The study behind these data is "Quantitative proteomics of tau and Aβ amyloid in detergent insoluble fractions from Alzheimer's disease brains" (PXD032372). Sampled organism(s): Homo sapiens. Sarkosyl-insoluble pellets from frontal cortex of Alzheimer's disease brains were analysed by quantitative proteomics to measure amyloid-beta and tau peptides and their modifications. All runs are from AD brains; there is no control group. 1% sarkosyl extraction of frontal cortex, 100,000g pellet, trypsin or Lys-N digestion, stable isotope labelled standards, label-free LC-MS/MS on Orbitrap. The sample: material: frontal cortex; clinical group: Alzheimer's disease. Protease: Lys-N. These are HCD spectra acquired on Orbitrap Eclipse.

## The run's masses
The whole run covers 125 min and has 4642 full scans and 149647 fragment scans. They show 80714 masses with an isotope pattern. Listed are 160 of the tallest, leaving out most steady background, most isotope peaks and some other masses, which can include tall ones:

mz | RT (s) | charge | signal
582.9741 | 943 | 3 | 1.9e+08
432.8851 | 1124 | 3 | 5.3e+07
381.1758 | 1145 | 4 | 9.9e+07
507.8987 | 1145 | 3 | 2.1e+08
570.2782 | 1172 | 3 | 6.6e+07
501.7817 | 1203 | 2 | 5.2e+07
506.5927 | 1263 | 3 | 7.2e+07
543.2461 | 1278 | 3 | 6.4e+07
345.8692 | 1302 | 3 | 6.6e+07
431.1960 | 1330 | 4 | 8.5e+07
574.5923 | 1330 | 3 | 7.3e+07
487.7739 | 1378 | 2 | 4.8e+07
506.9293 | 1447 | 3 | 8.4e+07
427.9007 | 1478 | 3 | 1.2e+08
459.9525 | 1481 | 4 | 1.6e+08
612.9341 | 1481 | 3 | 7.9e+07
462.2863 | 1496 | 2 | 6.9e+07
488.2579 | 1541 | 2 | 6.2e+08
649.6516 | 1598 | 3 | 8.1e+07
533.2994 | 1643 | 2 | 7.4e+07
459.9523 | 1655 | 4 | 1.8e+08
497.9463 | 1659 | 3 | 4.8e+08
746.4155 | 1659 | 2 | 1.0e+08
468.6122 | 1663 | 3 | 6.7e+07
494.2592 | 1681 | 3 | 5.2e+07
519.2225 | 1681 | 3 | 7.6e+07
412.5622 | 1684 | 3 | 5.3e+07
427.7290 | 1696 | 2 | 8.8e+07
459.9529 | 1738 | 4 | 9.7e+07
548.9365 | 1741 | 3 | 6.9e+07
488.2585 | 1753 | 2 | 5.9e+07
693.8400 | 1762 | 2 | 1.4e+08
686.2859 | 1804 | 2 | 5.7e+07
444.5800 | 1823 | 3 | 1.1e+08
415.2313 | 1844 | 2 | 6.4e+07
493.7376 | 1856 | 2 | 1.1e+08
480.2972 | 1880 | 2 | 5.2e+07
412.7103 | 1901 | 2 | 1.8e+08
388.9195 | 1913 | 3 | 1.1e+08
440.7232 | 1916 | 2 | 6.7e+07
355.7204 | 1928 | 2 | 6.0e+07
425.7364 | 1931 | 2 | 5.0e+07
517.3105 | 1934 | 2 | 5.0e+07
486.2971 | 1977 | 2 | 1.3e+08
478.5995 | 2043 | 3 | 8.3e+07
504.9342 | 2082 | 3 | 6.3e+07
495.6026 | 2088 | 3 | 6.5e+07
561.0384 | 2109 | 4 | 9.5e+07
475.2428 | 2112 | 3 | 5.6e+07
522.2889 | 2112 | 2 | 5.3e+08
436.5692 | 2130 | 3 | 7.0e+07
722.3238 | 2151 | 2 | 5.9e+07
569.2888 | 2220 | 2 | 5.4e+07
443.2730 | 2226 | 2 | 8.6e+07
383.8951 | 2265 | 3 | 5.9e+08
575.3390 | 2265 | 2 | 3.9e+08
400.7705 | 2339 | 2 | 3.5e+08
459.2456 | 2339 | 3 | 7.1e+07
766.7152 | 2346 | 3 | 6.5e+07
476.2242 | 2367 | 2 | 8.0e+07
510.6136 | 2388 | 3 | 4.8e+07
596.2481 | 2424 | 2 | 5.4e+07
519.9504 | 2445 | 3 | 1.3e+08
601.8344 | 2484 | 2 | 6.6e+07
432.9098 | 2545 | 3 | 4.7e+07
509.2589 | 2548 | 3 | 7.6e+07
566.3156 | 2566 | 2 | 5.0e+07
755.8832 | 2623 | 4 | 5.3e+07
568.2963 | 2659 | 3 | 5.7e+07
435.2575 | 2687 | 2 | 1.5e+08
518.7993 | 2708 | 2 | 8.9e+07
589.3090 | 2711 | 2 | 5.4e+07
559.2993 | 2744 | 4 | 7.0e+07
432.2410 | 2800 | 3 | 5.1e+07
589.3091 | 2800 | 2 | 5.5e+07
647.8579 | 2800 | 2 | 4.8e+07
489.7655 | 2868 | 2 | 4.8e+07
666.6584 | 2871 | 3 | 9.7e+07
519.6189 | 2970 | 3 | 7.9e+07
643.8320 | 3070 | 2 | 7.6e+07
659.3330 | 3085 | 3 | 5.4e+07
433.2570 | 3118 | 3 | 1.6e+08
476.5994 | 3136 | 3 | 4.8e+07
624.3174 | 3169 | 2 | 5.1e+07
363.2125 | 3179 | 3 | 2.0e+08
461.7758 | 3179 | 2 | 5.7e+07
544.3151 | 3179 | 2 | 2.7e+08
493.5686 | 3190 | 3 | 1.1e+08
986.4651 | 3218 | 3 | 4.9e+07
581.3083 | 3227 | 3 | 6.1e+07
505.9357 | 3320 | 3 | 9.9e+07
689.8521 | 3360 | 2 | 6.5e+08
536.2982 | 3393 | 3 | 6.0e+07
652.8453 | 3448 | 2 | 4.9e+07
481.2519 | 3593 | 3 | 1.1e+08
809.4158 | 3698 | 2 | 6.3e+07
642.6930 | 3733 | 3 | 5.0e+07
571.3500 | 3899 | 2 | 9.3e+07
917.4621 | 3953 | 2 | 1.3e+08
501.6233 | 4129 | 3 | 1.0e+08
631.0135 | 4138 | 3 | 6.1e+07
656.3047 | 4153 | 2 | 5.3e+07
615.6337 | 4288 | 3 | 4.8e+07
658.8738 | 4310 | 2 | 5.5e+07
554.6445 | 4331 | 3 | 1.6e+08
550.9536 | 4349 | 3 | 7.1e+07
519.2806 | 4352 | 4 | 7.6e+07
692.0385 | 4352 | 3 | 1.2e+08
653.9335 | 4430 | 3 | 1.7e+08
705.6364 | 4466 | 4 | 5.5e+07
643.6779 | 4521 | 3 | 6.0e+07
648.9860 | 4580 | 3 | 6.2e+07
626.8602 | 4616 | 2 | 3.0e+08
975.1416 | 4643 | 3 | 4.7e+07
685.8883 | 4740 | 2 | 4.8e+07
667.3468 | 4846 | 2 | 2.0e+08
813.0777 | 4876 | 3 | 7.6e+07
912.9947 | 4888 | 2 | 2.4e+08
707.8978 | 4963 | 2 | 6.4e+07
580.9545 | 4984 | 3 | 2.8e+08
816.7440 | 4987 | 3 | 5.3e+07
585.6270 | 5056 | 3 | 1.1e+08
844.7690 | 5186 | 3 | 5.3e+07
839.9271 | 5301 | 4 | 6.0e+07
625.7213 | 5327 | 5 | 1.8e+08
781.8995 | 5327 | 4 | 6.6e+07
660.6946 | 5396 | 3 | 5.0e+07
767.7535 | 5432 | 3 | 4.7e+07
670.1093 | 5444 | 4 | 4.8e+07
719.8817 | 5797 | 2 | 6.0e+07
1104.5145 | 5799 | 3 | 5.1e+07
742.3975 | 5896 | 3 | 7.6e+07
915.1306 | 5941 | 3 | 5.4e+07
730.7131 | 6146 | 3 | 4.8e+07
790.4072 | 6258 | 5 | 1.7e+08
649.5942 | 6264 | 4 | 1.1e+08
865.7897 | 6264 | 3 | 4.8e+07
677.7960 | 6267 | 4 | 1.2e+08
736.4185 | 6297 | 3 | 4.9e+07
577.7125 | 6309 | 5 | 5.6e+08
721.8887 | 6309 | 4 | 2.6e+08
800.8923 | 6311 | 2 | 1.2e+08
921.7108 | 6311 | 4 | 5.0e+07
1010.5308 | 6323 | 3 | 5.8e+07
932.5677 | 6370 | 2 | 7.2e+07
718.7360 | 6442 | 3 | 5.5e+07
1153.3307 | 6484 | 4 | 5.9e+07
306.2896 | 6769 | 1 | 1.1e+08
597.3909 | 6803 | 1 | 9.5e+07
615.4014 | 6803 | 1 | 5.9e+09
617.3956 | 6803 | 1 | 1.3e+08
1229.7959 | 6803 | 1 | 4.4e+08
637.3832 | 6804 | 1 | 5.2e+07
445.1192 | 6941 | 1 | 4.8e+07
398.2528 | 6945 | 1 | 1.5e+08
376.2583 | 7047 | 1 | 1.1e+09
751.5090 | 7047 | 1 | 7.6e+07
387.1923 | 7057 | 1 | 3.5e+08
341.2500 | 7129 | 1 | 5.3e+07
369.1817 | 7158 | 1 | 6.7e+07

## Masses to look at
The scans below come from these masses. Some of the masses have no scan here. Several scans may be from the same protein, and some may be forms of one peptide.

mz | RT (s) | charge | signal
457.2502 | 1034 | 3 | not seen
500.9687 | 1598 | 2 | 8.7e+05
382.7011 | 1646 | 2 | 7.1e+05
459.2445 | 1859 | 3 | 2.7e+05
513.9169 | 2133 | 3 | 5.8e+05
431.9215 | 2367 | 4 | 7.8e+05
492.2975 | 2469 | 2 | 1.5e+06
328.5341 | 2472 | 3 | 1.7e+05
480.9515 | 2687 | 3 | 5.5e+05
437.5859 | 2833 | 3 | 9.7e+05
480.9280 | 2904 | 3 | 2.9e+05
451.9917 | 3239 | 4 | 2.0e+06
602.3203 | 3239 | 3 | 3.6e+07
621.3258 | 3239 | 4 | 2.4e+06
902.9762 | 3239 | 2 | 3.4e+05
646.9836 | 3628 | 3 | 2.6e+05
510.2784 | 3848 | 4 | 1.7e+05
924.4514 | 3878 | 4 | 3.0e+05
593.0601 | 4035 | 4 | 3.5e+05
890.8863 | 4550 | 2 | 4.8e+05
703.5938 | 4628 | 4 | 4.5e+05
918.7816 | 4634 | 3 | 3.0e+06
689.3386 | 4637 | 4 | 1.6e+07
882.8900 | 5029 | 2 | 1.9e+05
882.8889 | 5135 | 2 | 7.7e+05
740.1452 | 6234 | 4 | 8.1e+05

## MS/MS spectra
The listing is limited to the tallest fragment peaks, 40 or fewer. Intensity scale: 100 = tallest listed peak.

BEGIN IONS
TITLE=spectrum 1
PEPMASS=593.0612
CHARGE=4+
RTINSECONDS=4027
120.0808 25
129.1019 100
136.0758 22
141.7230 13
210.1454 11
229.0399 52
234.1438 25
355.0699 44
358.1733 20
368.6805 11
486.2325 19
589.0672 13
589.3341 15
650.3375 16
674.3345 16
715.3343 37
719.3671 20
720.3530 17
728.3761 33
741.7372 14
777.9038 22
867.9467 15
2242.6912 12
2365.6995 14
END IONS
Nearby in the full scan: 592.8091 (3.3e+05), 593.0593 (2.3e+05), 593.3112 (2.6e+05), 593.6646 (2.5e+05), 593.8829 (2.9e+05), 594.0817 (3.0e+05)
Likeliest peptide: KEYTLDVYRLSSVVTQHDSK with an M+1 precursor 90%
Fragment annotation: y1-H2O at 129.1019; Y immonium at 136.0758; y2 at 234.1438; y6(2+) at 358.1733; y4 at 486.2325; y6 at 715.3343; b12-H2O(2+) at 719.3671; b12(2+) at 728.3761; b13(2+) at 777.9038

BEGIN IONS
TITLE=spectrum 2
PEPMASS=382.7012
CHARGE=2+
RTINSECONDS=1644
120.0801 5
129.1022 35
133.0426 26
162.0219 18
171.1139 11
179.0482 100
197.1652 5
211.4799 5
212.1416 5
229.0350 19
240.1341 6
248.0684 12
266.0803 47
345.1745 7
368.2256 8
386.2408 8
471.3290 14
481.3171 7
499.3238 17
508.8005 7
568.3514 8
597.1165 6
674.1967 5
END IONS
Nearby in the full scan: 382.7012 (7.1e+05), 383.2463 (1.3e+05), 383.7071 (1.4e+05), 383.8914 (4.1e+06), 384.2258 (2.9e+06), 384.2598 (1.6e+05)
Likeliest peptide: KLGSISC[Carbamidomethyl] 98%
Fragment annotation: C(cam) immonium at 133.0426; LG internal at 171.1139; y1 at 179.0482; y2-H2O at 248.0684; y2 at 266.0803; GSIS internal at 345.1745; b4-H2O at 368.2256; b4 at 386.2408; a5 at 471.3290; b5-H2O at 481.3171; b5 at 499.3238; b6-H2O at 568.3514

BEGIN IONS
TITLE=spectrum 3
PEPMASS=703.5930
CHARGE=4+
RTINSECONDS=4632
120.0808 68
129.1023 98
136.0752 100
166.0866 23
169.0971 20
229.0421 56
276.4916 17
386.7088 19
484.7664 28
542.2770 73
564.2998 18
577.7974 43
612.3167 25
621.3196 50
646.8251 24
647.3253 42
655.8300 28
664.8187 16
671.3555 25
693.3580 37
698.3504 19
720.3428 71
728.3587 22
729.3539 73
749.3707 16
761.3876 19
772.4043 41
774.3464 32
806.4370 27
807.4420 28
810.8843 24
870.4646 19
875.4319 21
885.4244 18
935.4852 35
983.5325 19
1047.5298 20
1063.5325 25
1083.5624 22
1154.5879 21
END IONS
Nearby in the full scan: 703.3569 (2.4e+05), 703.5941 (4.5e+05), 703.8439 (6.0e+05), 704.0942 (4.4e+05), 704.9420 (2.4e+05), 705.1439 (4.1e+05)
Likeliest peptide: [Carbamidomethyl]-KRQTSGGPVDASSEYQQELERELF 35%; or K[Carbamidomethyl]RQTSGGPVDASSEYQQELERELF 5%; or other 60%
Fragment annotation (best match): F immonium at 120.0808; Y immonium at 136.0752; y1 at 166.0866; b7(2+) at 386.7088; b9(2+) at 484.7664; b10(2+) at 542.2770; b11(2+) at 577.7974; b12-H2O(2+) at 612.3167; b12(2+) at 621.3196; b13-H2O(2+) at 655.8300; b13(2+) at 664.8187; y5 at 693.3580; b6-NH3 at 698.3504; b14-H2O(2+) at 720.3428; b14(2+) at 729.3539; b7 at 772.4043; y6 at 806.4370; b15(2+) at 810.8843; y7 at 935.4852; y8 at 1063.5325; b10 at 1083.5624; b11 at 1154.5879

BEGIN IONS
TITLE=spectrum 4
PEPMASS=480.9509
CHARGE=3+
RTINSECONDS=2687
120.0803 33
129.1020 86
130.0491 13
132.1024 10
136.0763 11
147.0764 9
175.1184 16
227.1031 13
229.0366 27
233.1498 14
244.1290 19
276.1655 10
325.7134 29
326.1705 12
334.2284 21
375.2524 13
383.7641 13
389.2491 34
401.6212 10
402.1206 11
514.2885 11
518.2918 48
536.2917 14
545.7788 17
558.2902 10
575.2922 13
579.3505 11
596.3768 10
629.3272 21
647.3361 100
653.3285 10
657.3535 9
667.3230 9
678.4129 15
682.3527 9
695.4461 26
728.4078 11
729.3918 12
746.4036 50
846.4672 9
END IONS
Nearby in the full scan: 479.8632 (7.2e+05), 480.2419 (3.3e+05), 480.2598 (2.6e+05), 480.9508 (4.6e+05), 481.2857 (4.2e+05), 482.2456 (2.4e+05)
Likeliest peptide: KLKPEVVEELTR 99%
Fragment annotation: y1 at 175.1184; PE internal at 227.1031; y2 at 276.1655; PEV internal at 326.1705; y3 at 389.2491; y4 at 518.2918; y9(2+) at 536.2917; b5-NH3 at 579.3505; b5 at 596.3768; y5-H2O at 629.3272; y5 at 647.3361; b6-NH3 at 678.4129; b6 at 695.4461; y6 at 746.4036

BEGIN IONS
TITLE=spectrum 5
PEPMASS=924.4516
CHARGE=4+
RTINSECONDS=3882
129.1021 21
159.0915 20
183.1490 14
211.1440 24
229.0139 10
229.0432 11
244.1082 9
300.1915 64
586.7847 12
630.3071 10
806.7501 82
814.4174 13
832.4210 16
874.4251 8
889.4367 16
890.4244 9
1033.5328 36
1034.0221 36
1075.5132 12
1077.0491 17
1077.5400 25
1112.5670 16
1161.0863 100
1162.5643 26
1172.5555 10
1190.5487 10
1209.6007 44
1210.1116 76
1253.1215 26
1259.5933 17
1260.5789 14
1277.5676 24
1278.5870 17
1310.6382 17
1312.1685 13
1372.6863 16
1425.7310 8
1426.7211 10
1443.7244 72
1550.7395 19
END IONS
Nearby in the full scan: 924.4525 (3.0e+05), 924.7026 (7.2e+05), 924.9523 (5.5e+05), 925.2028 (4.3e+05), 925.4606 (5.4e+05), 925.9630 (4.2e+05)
Likeliest peptide: KNSTGGTSVGWDSPPASPLQRQPSSPGPTPRNFSEA 90%
Fragment annotation: W immonium at 159.0915; PL-CO internal at 183.1490; PL internal at 211.1440; GW internal at 244.1082; y11(2+) at 586.7847; y12(2+) at 630.3071; y23(3+) at 806.7501; b9-H2O at 814.4174; b9 at 832.4210; b10 at 889.4367; y19(2+) at 1033.5328; b11 at 1075.5132; y20(2+) at 1077.0491; y21(2+) at 1112.5670; y22(2+) at 1161.0863; y11 at 1172.5555; b12 at 1190.5487; y23(2+) at 1209.6007; y23(2+) iso1 at 1210.1116; y24(2+) at 1253.1215; y12 at 1259.5933; b13 at 1277.5676; b26(2+) at 1310.6382

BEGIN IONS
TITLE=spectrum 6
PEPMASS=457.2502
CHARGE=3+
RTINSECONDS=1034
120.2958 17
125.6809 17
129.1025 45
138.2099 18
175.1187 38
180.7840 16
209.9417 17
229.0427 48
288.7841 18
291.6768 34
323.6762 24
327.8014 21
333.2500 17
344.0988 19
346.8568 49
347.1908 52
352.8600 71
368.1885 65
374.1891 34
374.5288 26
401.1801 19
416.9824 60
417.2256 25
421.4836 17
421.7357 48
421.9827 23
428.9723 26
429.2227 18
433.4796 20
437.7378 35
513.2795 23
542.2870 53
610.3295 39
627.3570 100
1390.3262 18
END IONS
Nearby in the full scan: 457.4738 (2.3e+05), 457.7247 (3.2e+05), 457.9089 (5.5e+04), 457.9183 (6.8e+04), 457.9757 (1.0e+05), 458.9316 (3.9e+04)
Likeliest peptide: no peptide assigned

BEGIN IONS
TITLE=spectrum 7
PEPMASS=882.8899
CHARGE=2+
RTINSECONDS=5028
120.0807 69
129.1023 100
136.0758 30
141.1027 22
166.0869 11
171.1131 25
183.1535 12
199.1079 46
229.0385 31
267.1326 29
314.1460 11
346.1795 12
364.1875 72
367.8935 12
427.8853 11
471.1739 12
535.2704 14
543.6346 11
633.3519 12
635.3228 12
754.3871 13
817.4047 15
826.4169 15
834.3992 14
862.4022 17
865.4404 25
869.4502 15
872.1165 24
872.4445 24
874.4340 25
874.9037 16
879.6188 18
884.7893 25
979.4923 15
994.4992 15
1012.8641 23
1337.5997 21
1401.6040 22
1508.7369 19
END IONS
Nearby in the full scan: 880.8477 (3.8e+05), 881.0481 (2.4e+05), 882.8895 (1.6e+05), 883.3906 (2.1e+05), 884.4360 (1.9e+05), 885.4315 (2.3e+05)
Likeliest peptide: KQMFGNADM[Oxidation]NTFPTF 85%; or other 15%
Fragment annotation: F immonium at 120.0807; y1 at 166.0869; y2 at 267.1326; y3-H2O at 346.1795; y3 at 364.1875; b4 at 535.2704; b12-CH4SO at 1337.5997; b12 at 1401.6040

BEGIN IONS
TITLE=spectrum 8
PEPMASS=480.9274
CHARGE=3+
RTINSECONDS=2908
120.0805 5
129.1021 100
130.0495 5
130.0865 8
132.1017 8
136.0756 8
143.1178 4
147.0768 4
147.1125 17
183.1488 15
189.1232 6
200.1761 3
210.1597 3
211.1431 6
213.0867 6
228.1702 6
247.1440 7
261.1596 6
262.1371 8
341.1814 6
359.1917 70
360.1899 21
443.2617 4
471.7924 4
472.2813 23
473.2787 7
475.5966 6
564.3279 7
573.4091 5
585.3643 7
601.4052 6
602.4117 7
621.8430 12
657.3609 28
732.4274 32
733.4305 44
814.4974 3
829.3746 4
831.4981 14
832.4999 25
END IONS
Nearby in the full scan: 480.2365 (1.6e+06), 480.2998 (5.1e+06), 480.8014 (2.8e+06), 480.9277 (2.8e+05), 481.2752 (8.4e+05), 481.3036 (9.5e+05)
Likeliest peptide: no reliable match
Several fragments fit a peptide of similar m/z: KVFLLPDK, 2+, precursor 480.30. Ions: y1 at 147.1125; b2 at 228.1702; y3 at 359.1917; y5 at 585.3643; b5 at 601.4052; y6 at 732.4274; y7 at 831.4981

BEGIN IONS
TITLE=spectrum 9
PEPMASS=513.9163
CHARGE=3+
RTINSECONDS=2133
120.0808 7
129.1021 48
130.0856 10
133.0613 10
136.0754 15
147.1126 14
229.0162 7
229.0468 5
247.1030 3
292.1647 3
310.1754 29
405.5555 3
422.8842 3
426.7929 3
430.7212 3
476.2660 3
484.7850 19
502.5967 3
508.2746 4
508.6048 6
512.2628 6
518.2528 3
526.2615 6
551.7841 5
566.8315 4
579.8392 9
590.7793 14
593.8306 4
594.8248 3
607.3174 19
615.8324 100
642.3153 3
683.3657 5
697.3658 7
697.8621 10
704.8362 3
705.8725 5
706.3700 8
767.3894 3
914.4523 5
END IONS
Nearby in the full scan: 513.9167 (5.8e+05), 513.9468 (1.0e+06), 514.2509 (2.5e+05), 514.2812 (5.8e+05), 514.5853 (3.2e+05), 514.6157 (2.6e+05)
Likeliest peptide: KVC[Carbamidomethyl]EIHFHEINN 90%
Fragment annotation: F immonium at 120.0808; y1 at 133.0613; y2 at 247.1030; y8(2+) at 512.2628; b8(2+) at 526.2615; b9(2+) at 590.7793; b6 at 767.3894; b7 at 914.4523

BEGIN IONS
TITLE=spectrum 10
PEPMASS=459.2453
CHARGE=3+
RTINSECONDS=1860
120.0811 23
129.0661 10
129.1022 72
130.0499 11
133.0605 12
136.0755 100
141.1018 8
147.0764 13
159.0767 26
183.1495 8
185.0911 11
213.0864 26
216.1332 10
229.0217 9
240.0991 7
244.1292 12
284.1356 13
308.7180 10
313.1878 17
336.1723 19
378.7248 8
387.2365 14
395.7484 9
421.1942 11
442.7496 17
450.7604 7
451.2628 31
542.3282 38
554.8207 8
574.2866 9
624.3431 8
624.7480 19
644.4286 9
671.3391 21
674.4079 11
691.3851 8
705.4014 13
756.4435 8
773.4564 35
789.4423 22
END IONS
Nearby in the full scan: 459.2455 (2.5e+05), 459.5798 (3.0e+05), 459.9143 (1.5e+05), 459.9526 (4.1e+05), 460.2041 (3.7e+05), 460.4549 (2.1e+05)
Likeliest peptide: KLASAAYPDPSKQ 90%
Fragment annotation: y1-H2O at 129.0661; y1-NH3 at 130.0499; Y immonium at 136.0755; y1 at 147.0764; PSK internal at 313.1878; y6(2+) at 336.1723; b6 at 542.3282; y5 at 574.2866; y6 at 671.3391; b7 at 705.4014

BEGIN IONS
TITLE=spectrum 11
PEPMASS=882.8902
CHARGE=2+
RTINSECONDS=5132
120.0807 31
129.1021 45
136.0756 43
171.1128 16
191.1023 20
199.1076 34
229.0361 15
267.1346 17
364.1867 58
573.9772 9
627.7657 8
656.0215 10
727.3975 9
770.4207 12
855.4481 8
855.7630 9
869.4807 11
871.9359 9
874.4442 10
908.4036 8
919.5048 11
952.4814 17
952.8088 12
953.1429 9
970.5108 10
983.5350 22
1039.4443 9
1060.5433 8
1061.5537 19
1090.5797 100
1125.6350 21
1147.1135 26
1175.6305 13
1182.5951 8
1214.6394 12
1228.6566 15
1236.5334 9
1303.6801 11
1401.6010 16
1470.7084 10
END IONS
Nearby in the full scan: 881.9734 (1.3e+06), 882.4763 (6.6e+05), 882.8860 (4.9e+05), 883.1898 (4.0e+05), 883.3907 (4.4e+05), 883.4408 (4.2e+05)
Same precursor as scan 7, but 2 min later. A modification may sit on another residue here, which would move the fragments between the two sites. The peaks in common include scan 7's b12, y2 and y3.
Likeliest peptide: KQM[Oxidation]FGNADMNTFPTF 80%; or KQMFGNADM[Oxidation]NTFPTF 5%
Fragment annotation (best match): F immonium at 120.0807; y2 at 267.1346; y3 at 364.1867; b11(2+) at 627.7657; b8 at 908.4036; b9 at 1039.4443; b11-H2O at 1236.5334; b12 at 1401.6010

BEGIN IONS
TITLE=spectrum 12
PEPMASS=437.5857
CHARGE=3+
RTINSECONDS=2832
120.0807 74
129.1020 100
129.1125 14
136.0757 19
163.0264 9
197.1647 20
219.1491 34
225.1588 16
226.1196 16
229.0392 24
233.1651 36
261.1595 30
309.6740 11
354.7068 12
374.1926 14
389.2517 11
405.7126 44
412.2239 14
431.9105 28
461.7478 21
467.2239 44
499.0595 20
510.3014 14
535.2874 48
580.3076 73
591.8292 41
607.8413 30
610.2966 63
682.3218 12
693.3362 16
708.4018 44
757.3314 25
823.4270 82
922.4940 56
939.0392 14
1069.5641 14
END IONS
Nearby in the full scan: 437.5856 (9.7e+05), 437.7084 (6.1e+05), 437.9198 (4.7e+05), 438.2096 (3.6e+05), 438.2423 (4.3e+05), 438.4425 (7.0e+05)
Likeliest peptide: KLFVDKIREY 99%
Fragment annotation: F immonium at 120.0807; R immonium at 129.1125; Y immonium at 136.0757; b2-NH3 at 225.1588; LF-CO internal at 233.1651; LF internal at 261.1595; y5(2+) at 354.7068; b3 at 389.2517; y6(2+) at 412.2239; precursor-NH3(3+) at 431.9105; y7(2+) at 461.7478; y3 at 467.2239; y8(2+) at 535.2874; y4 at 580.3076; y9(2+) at 591.8292; y5 at 708.4018; y6 at 823.4270; y7 at 922.4940; y8 at 1069.5641

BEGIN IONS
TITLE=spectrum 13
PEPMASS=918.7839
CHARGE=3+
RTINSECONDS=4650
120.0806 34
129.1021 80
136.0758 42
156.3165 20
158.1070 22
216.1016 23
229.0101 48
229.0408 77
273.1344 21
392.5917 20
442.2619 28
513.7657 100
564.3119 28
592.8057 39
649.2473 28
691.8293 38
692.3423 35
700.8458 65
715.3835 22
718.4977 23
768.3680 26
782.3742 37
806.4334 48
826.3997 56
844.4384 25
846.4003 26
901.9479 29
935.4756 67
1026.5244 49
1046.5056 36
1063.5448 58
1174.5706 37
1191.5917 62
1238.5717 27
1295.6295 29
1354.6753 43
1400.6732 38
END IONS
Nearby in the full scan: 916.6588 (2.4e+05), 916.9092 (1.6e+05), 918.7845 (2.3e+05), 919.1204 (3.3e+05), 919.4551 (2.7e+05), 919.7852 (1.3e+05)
Likeliest peptide: KRQTSGGPVDASSEYQQELERELF 90%
Fragment annotation: F immonium at 120.0806; Y immonium at 136.0758; b10(2+) at 513.7657; y4 at 564.3119; b12(2+) at 592.8057; b14-H2O(2+) at 691.8293; b14-NH3(2+) at 692.3423; b14(2+) at 700.8458; b7 at 715.3835; b15(2+) at 782.3742; y6 at 806.4334; b16(2+) at 846.4003; y7 at 935.4756; b10 at 1026.5244; y8-NH3 at 1046.5056; y8 at 1063.5448; y9-NH3 at 1174.5706; y9 at 1191.5917; b22(2+) at 1238.5717; y10 at 1354.6753; b14 at 1400.6732

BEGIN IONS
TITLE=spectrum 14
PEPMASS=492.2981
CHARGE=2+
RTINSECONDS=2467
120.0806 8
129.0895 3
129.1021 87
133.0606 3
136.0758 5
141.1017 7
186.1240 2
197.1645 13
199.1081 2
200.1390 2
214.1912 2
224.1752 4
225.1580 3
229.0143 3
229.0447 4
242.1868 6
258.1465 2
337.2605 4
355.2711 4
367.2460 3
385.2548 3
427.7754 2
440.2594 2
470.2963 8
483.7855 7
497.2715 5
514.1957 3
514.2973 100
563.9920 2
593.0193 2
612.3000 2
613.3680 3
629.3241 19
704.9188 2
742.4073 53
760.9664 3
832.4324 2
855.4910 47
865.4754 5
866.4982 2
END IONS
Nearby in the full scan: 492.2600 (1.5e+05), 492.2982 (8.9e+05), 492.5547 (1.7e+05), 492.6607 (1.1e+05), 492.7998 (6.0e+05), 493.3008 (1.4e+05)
Likeliest peptide: KLLDPIRE 99%
Fragment annotation: a2 at 214.1912; b2-H2O at 224.1752; b2-NH3 at 225.1580; b2 at 242.1868; b3-H2O at 337.2605; b3 at 355.2711; PIR internal at 367.2460; b4 at 470.2963; precursor-NH3(2+) at 483.7855; y4-NH3 at 497.2715; y4 at 514.2973; y5-NH3 at 612.3000; y5 at 629.3241; y6 at 742.4073; y7 at 855.4910

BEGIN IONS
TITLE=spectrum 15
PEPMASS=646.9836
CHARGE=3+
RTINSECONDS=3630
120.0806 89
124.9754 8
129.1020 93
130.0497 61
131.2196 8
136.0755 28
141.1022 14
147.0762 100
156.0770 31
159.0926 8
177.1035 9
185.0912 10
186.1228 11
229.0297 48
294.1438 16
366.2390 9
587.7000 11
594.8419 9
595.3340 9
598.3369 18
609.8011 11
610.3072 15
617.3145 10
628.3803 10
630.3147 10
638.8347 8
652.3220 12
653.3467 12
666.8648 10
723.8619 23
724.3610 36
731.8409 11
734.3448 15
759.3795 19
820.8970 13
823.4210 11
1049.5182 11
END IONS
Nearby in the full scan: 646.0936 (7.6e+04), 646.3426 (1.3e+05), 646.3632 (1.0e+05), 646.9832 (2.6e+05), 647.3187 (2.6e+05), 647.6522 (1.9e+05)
Likeliest peptide: KGFIKDC[Carbamidomethyl]PSGQLDAAGFQ 90%
Fragment annotation: F immonium at 120.0806; y1-NH3 at 130.0497; y1 at 147.0762; b2 at 186.1228; y2 at 294.1438; b11(2+) at 609.8011; b11(2+) iso1 at 610.3072; b13(2+) at 723.8619; b13(2+) iso1 at 724.3610; b14(2+) at 759.3795

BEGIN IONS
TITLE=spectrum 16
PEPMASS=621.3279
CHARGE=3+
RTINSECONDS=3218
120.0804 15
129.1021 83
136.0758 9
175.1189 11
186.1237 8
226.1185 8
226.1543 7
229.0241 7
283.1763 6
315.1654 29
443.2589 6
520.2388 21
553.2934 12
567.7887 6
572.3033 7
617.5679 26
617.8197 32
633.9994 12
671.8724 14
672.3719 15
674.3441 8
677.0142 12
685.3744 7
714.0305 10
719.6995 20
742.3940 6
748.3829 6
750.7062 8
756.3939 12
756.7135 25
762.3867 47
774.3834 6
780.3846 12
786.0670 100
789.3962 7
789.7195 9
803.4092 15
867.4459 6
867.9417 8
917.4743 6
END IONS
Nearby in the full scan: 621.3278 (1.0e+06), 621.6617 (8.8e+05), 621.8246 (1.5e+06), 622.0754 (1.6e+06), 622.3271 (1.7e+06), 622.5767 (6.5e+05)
Likeliest peptide: KFEDPKFE[Carbamidomethyl]VIEKPQA 20%; or KFEDPK[Carbamidomethyl]FEVIEKPQA 15%; or other 65%
Fragment annotation (best match): F immonium at 120.0804; y3 at 315.1654; y4 at 443.2589; b4 at 520.2388; y5 at 572.3033; y11(2+) at 671.8724; y11(2+) iso1 at 672.3719; y6 at 685.3744; y14(2+) at 867.4459; y14(2+) iso1 at 867.9417

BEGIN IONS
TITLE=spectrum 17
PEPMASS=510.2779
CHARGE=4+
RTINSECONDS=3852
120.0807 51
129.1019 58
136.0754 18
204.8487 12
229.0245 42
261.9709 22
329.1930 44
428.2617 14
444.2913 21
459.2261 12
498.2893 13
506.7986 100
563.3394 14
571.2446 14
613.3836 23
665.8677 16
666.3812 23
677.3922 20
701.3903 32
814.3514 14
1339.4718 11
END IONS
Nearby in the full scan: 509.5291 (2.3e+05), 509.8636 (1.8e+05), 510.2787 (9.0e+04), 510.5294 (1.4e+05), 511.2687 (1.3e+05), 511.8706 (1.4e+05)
Likeliest peptide: KNSEPEEVIPSRLDIRVG 90%
Fragment annotation: y4 at 444.2913; b4 at 459.2261; y9-NH3(2+) at 498.2893; y9(2+) at 506.7986; y10(2+) at 563.3394; y12(2+) at 677.3922; b7 at 814.3514

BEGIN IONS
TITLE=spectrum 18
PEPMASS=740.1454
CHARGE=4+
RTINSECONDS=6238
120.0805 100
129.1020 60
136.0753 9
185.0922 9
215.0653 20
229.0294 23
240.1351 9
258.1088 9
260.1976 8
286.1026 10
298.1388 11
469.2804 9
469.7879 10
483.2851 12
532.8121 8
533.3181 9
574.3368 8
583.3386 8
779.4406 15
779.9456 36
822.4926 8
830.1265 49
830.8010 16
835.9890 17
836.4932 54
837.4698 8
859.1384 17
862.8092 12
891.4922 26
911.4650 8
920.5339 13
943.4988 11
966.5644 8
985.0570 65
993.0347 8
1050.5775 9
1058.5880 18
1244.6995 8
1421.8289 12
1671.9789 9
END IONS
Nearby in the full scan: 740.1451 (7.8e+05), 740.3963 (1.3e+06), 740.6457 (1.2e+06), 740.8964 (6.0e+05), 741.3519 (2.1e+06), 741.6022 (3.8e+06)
Likeliest peptide: [Acetyl]-GDAPSPEEKLHLITRNLQEVLGEEKL 60%; or other 40%
Fragment annotation: b2 at 215.0653; a3 at 258.1088; y2 at 260.1976; b3 at 286.1026; y21(3+) at 830.1265; y22(3+) at 859.1384; y23(3+) at 891.4922; y21(2+) at 1244.6995

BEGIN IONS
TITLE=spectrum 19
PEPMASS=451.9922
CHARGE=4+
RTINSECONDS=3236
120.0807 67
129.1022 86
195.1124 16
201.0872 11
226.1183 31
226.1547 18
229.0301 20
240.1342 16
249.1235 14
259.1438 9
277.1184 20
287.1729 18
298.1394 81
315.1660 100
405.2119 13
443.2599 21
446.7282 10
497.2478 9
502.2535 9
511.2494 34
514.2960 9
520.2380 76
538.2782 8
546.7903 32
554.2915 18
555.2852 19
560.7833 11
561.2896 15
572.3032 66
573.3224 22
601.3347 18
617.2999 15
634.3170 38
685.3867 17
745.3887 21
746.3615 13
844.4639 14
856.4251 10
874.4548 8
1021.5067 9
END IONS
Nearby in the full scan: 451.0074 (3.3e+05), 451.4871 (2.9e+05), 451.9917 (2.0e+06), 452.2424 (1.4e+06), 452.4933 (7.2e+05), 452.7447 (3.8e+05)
Likeliest peptide: KFEDPKFEVIEKPQA 99%
Fragment annotation: F immonium at 120.0807; y2-NH3 at 201.0872; PQ internal at 226.1183; PK internal at 226.1547; FE-CO internal at 249.1235; b2-NH3 at 259.1438; FE internal at 277.1184; y3-NH3 at 298.1394; y3 at 315.1660; b3 at 405.2119; y4 at 443.2599; b7(2+) at 446.7282; b8-H2O(2+) at 502.2535; b8(2+) at 511.2494; b4 at 520.2380; y5-H2O at 554.2915; y5-NH3 at 555.2852; b9(2+) at 560.7833; b9(2+) iso1 at 561.2896; y5 at 572.3032; PKFEV internal at 601.3347; b5 at 617.2999; y6 at 685.3867; b6 at 745.3887; b7-H2O at 874.4548; b8 at 1021.5067

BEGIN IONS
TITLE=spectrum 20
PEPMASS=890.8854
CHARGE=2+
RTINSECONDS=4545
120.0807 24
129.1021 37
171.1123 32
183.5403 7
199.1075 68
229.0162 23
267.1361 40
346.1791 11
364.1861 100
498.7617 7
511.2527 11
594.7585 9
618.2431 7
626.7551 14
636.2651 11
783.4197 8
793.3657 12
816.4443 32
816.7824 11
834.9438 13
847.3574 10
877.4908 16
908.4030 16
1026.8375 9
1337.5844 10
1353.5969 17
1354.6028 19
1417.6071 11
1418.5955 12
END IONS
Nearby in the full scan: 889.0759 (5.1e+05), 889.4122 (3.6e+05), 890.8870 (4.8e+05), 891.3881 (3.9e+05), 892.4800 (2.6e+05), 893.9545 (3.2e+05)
Relative to scan 7, this peptide measures about 15.99 Da heavier. Recurring here: that scan's y2 and y3. Moved by the same mass: scan 7's b12 to 1417.6071.
Likeliest peptide: KQM[Oxidation]FGNADM[Oxidation]NTFPTF 90%
Fragment annotation: F immonium at 120.0807; PT-CO internal at 171.1123; PT internal at 199.1075; y2 at 267.1361; y3-H2O at 346.1791; y3 at 364.1861; y4 at 511.2527; b11-H2O(2+) at 626.7551; b7 at 793.3657; b8 at 908.4030; b12-CH4SO at 1353.5969; b12-CH4SO iso1 at 1354.6028; b12 at 1417.6071

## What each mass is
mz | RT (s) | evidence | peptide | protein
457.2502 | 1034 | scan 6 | unlabelled | -
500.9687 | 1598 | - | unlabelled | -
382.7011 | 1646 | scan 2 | KLGSISC[Carbamidomethyl] | YARS1
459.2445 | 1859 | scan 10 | KLASAAYPDPSKQ | YARS1
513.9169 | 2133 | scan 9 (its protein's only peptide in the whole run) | KVC[Carbamidomethyl]EIHFHEINN | MSI1 (or a close relative) (rests on one peptide)
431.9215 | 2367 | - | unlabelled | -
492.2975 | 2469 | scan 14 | KLLDPIRE | YARS1
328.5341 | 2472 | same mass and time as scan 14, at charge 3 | KLLDPIRE | YARS1
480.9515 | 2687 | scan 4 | KLKPEVVEELTR | NCS1
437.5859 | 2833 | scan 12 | KLFVDKIREY | ATP5PF
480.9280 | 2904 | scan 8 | unlabelled | -
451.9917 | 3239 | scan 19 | KFEDPKFEVIEKPQA | ATP5PF
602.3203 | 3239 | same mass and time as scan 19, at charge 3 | KFEDPKFEVIEKPQA | ATP5PF
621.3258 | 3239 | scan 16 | KFEDPKFE[Carbamidomethyl]VIEKPQA (only a guess) | ATP5PF, if the peptide is right
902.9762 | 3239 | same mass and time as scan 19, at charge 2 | KFEDPKFEVIEKPQA | ATP5PF
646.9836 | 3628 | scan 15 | KGFIKDC[Carbamidomethyl]PSGQLDAAGFQ | NCS1
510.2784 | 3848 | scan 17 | KNSEPEEVIPSRLDIRVG | YARS1
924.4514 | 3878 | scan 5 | KNSTGGTSVGWDSPPASPLQRQPSSPGPTPRNFSEA | SNTA1
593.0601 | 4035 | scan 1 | KEYTLDVYRLSSVVTQHDSK with an M+1 precursor | YARS1
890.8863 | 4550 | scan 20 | KQM[Oxidation]FGNADM[Oxidation]NTFPTF | ATP5PF
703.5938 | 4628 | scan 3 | [Carbamidomethyl]-KRQTSGGPVDASSEYQQELERELF (only a guess) | ATP5PF, if the peptide is right
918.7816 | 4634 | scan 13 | KRQTSGGPVDASSEYQQELERELF | ATP5PF
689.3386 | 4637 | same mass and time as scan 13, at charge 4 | KRQTSGGPVDASSEYQQELERELF | ATP5PF
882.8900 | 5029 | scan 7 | KQMFGNADM[Oxidation]NTFPTF | ATP5PF
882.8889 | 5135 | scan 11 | KQM[Oxidation]FGNADMNTFPTF (site uncertain) | ATP5PF
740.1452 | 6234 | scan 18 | [Acetyl]-GDAPSPEEKLHLITRNLQEVLGEEKL (uncertain) | YARS1, if the peptide is right

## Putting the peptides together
- Scans 1, 2, 10, 14 and 17: 5 peptides of Tyrosine--tRNA ligase, cytoplasmic (YARS1, P54577). These scans cover residues 127-146, 319-326, 335-347, 356-373 and 513-519 of its 528 residues. Scan 18 may belong here too.
- Scans 4 and 15: 2 peptides of Neuronal calcium sensor 1 (NCS1, P62166). These scans cover residues 7-18 and 32-49 of its 190 residues.
- Scans 7, 11, 12, 13, 19 and 20: 4 peptides of ATP synthase peripheral stalk subunit F6, mitochondrial (ATP5PF, P18859). These scans cover residues 41-50, 53-76 and 79-108 of its 108 residues. Scans 3 and 16 may belong here too.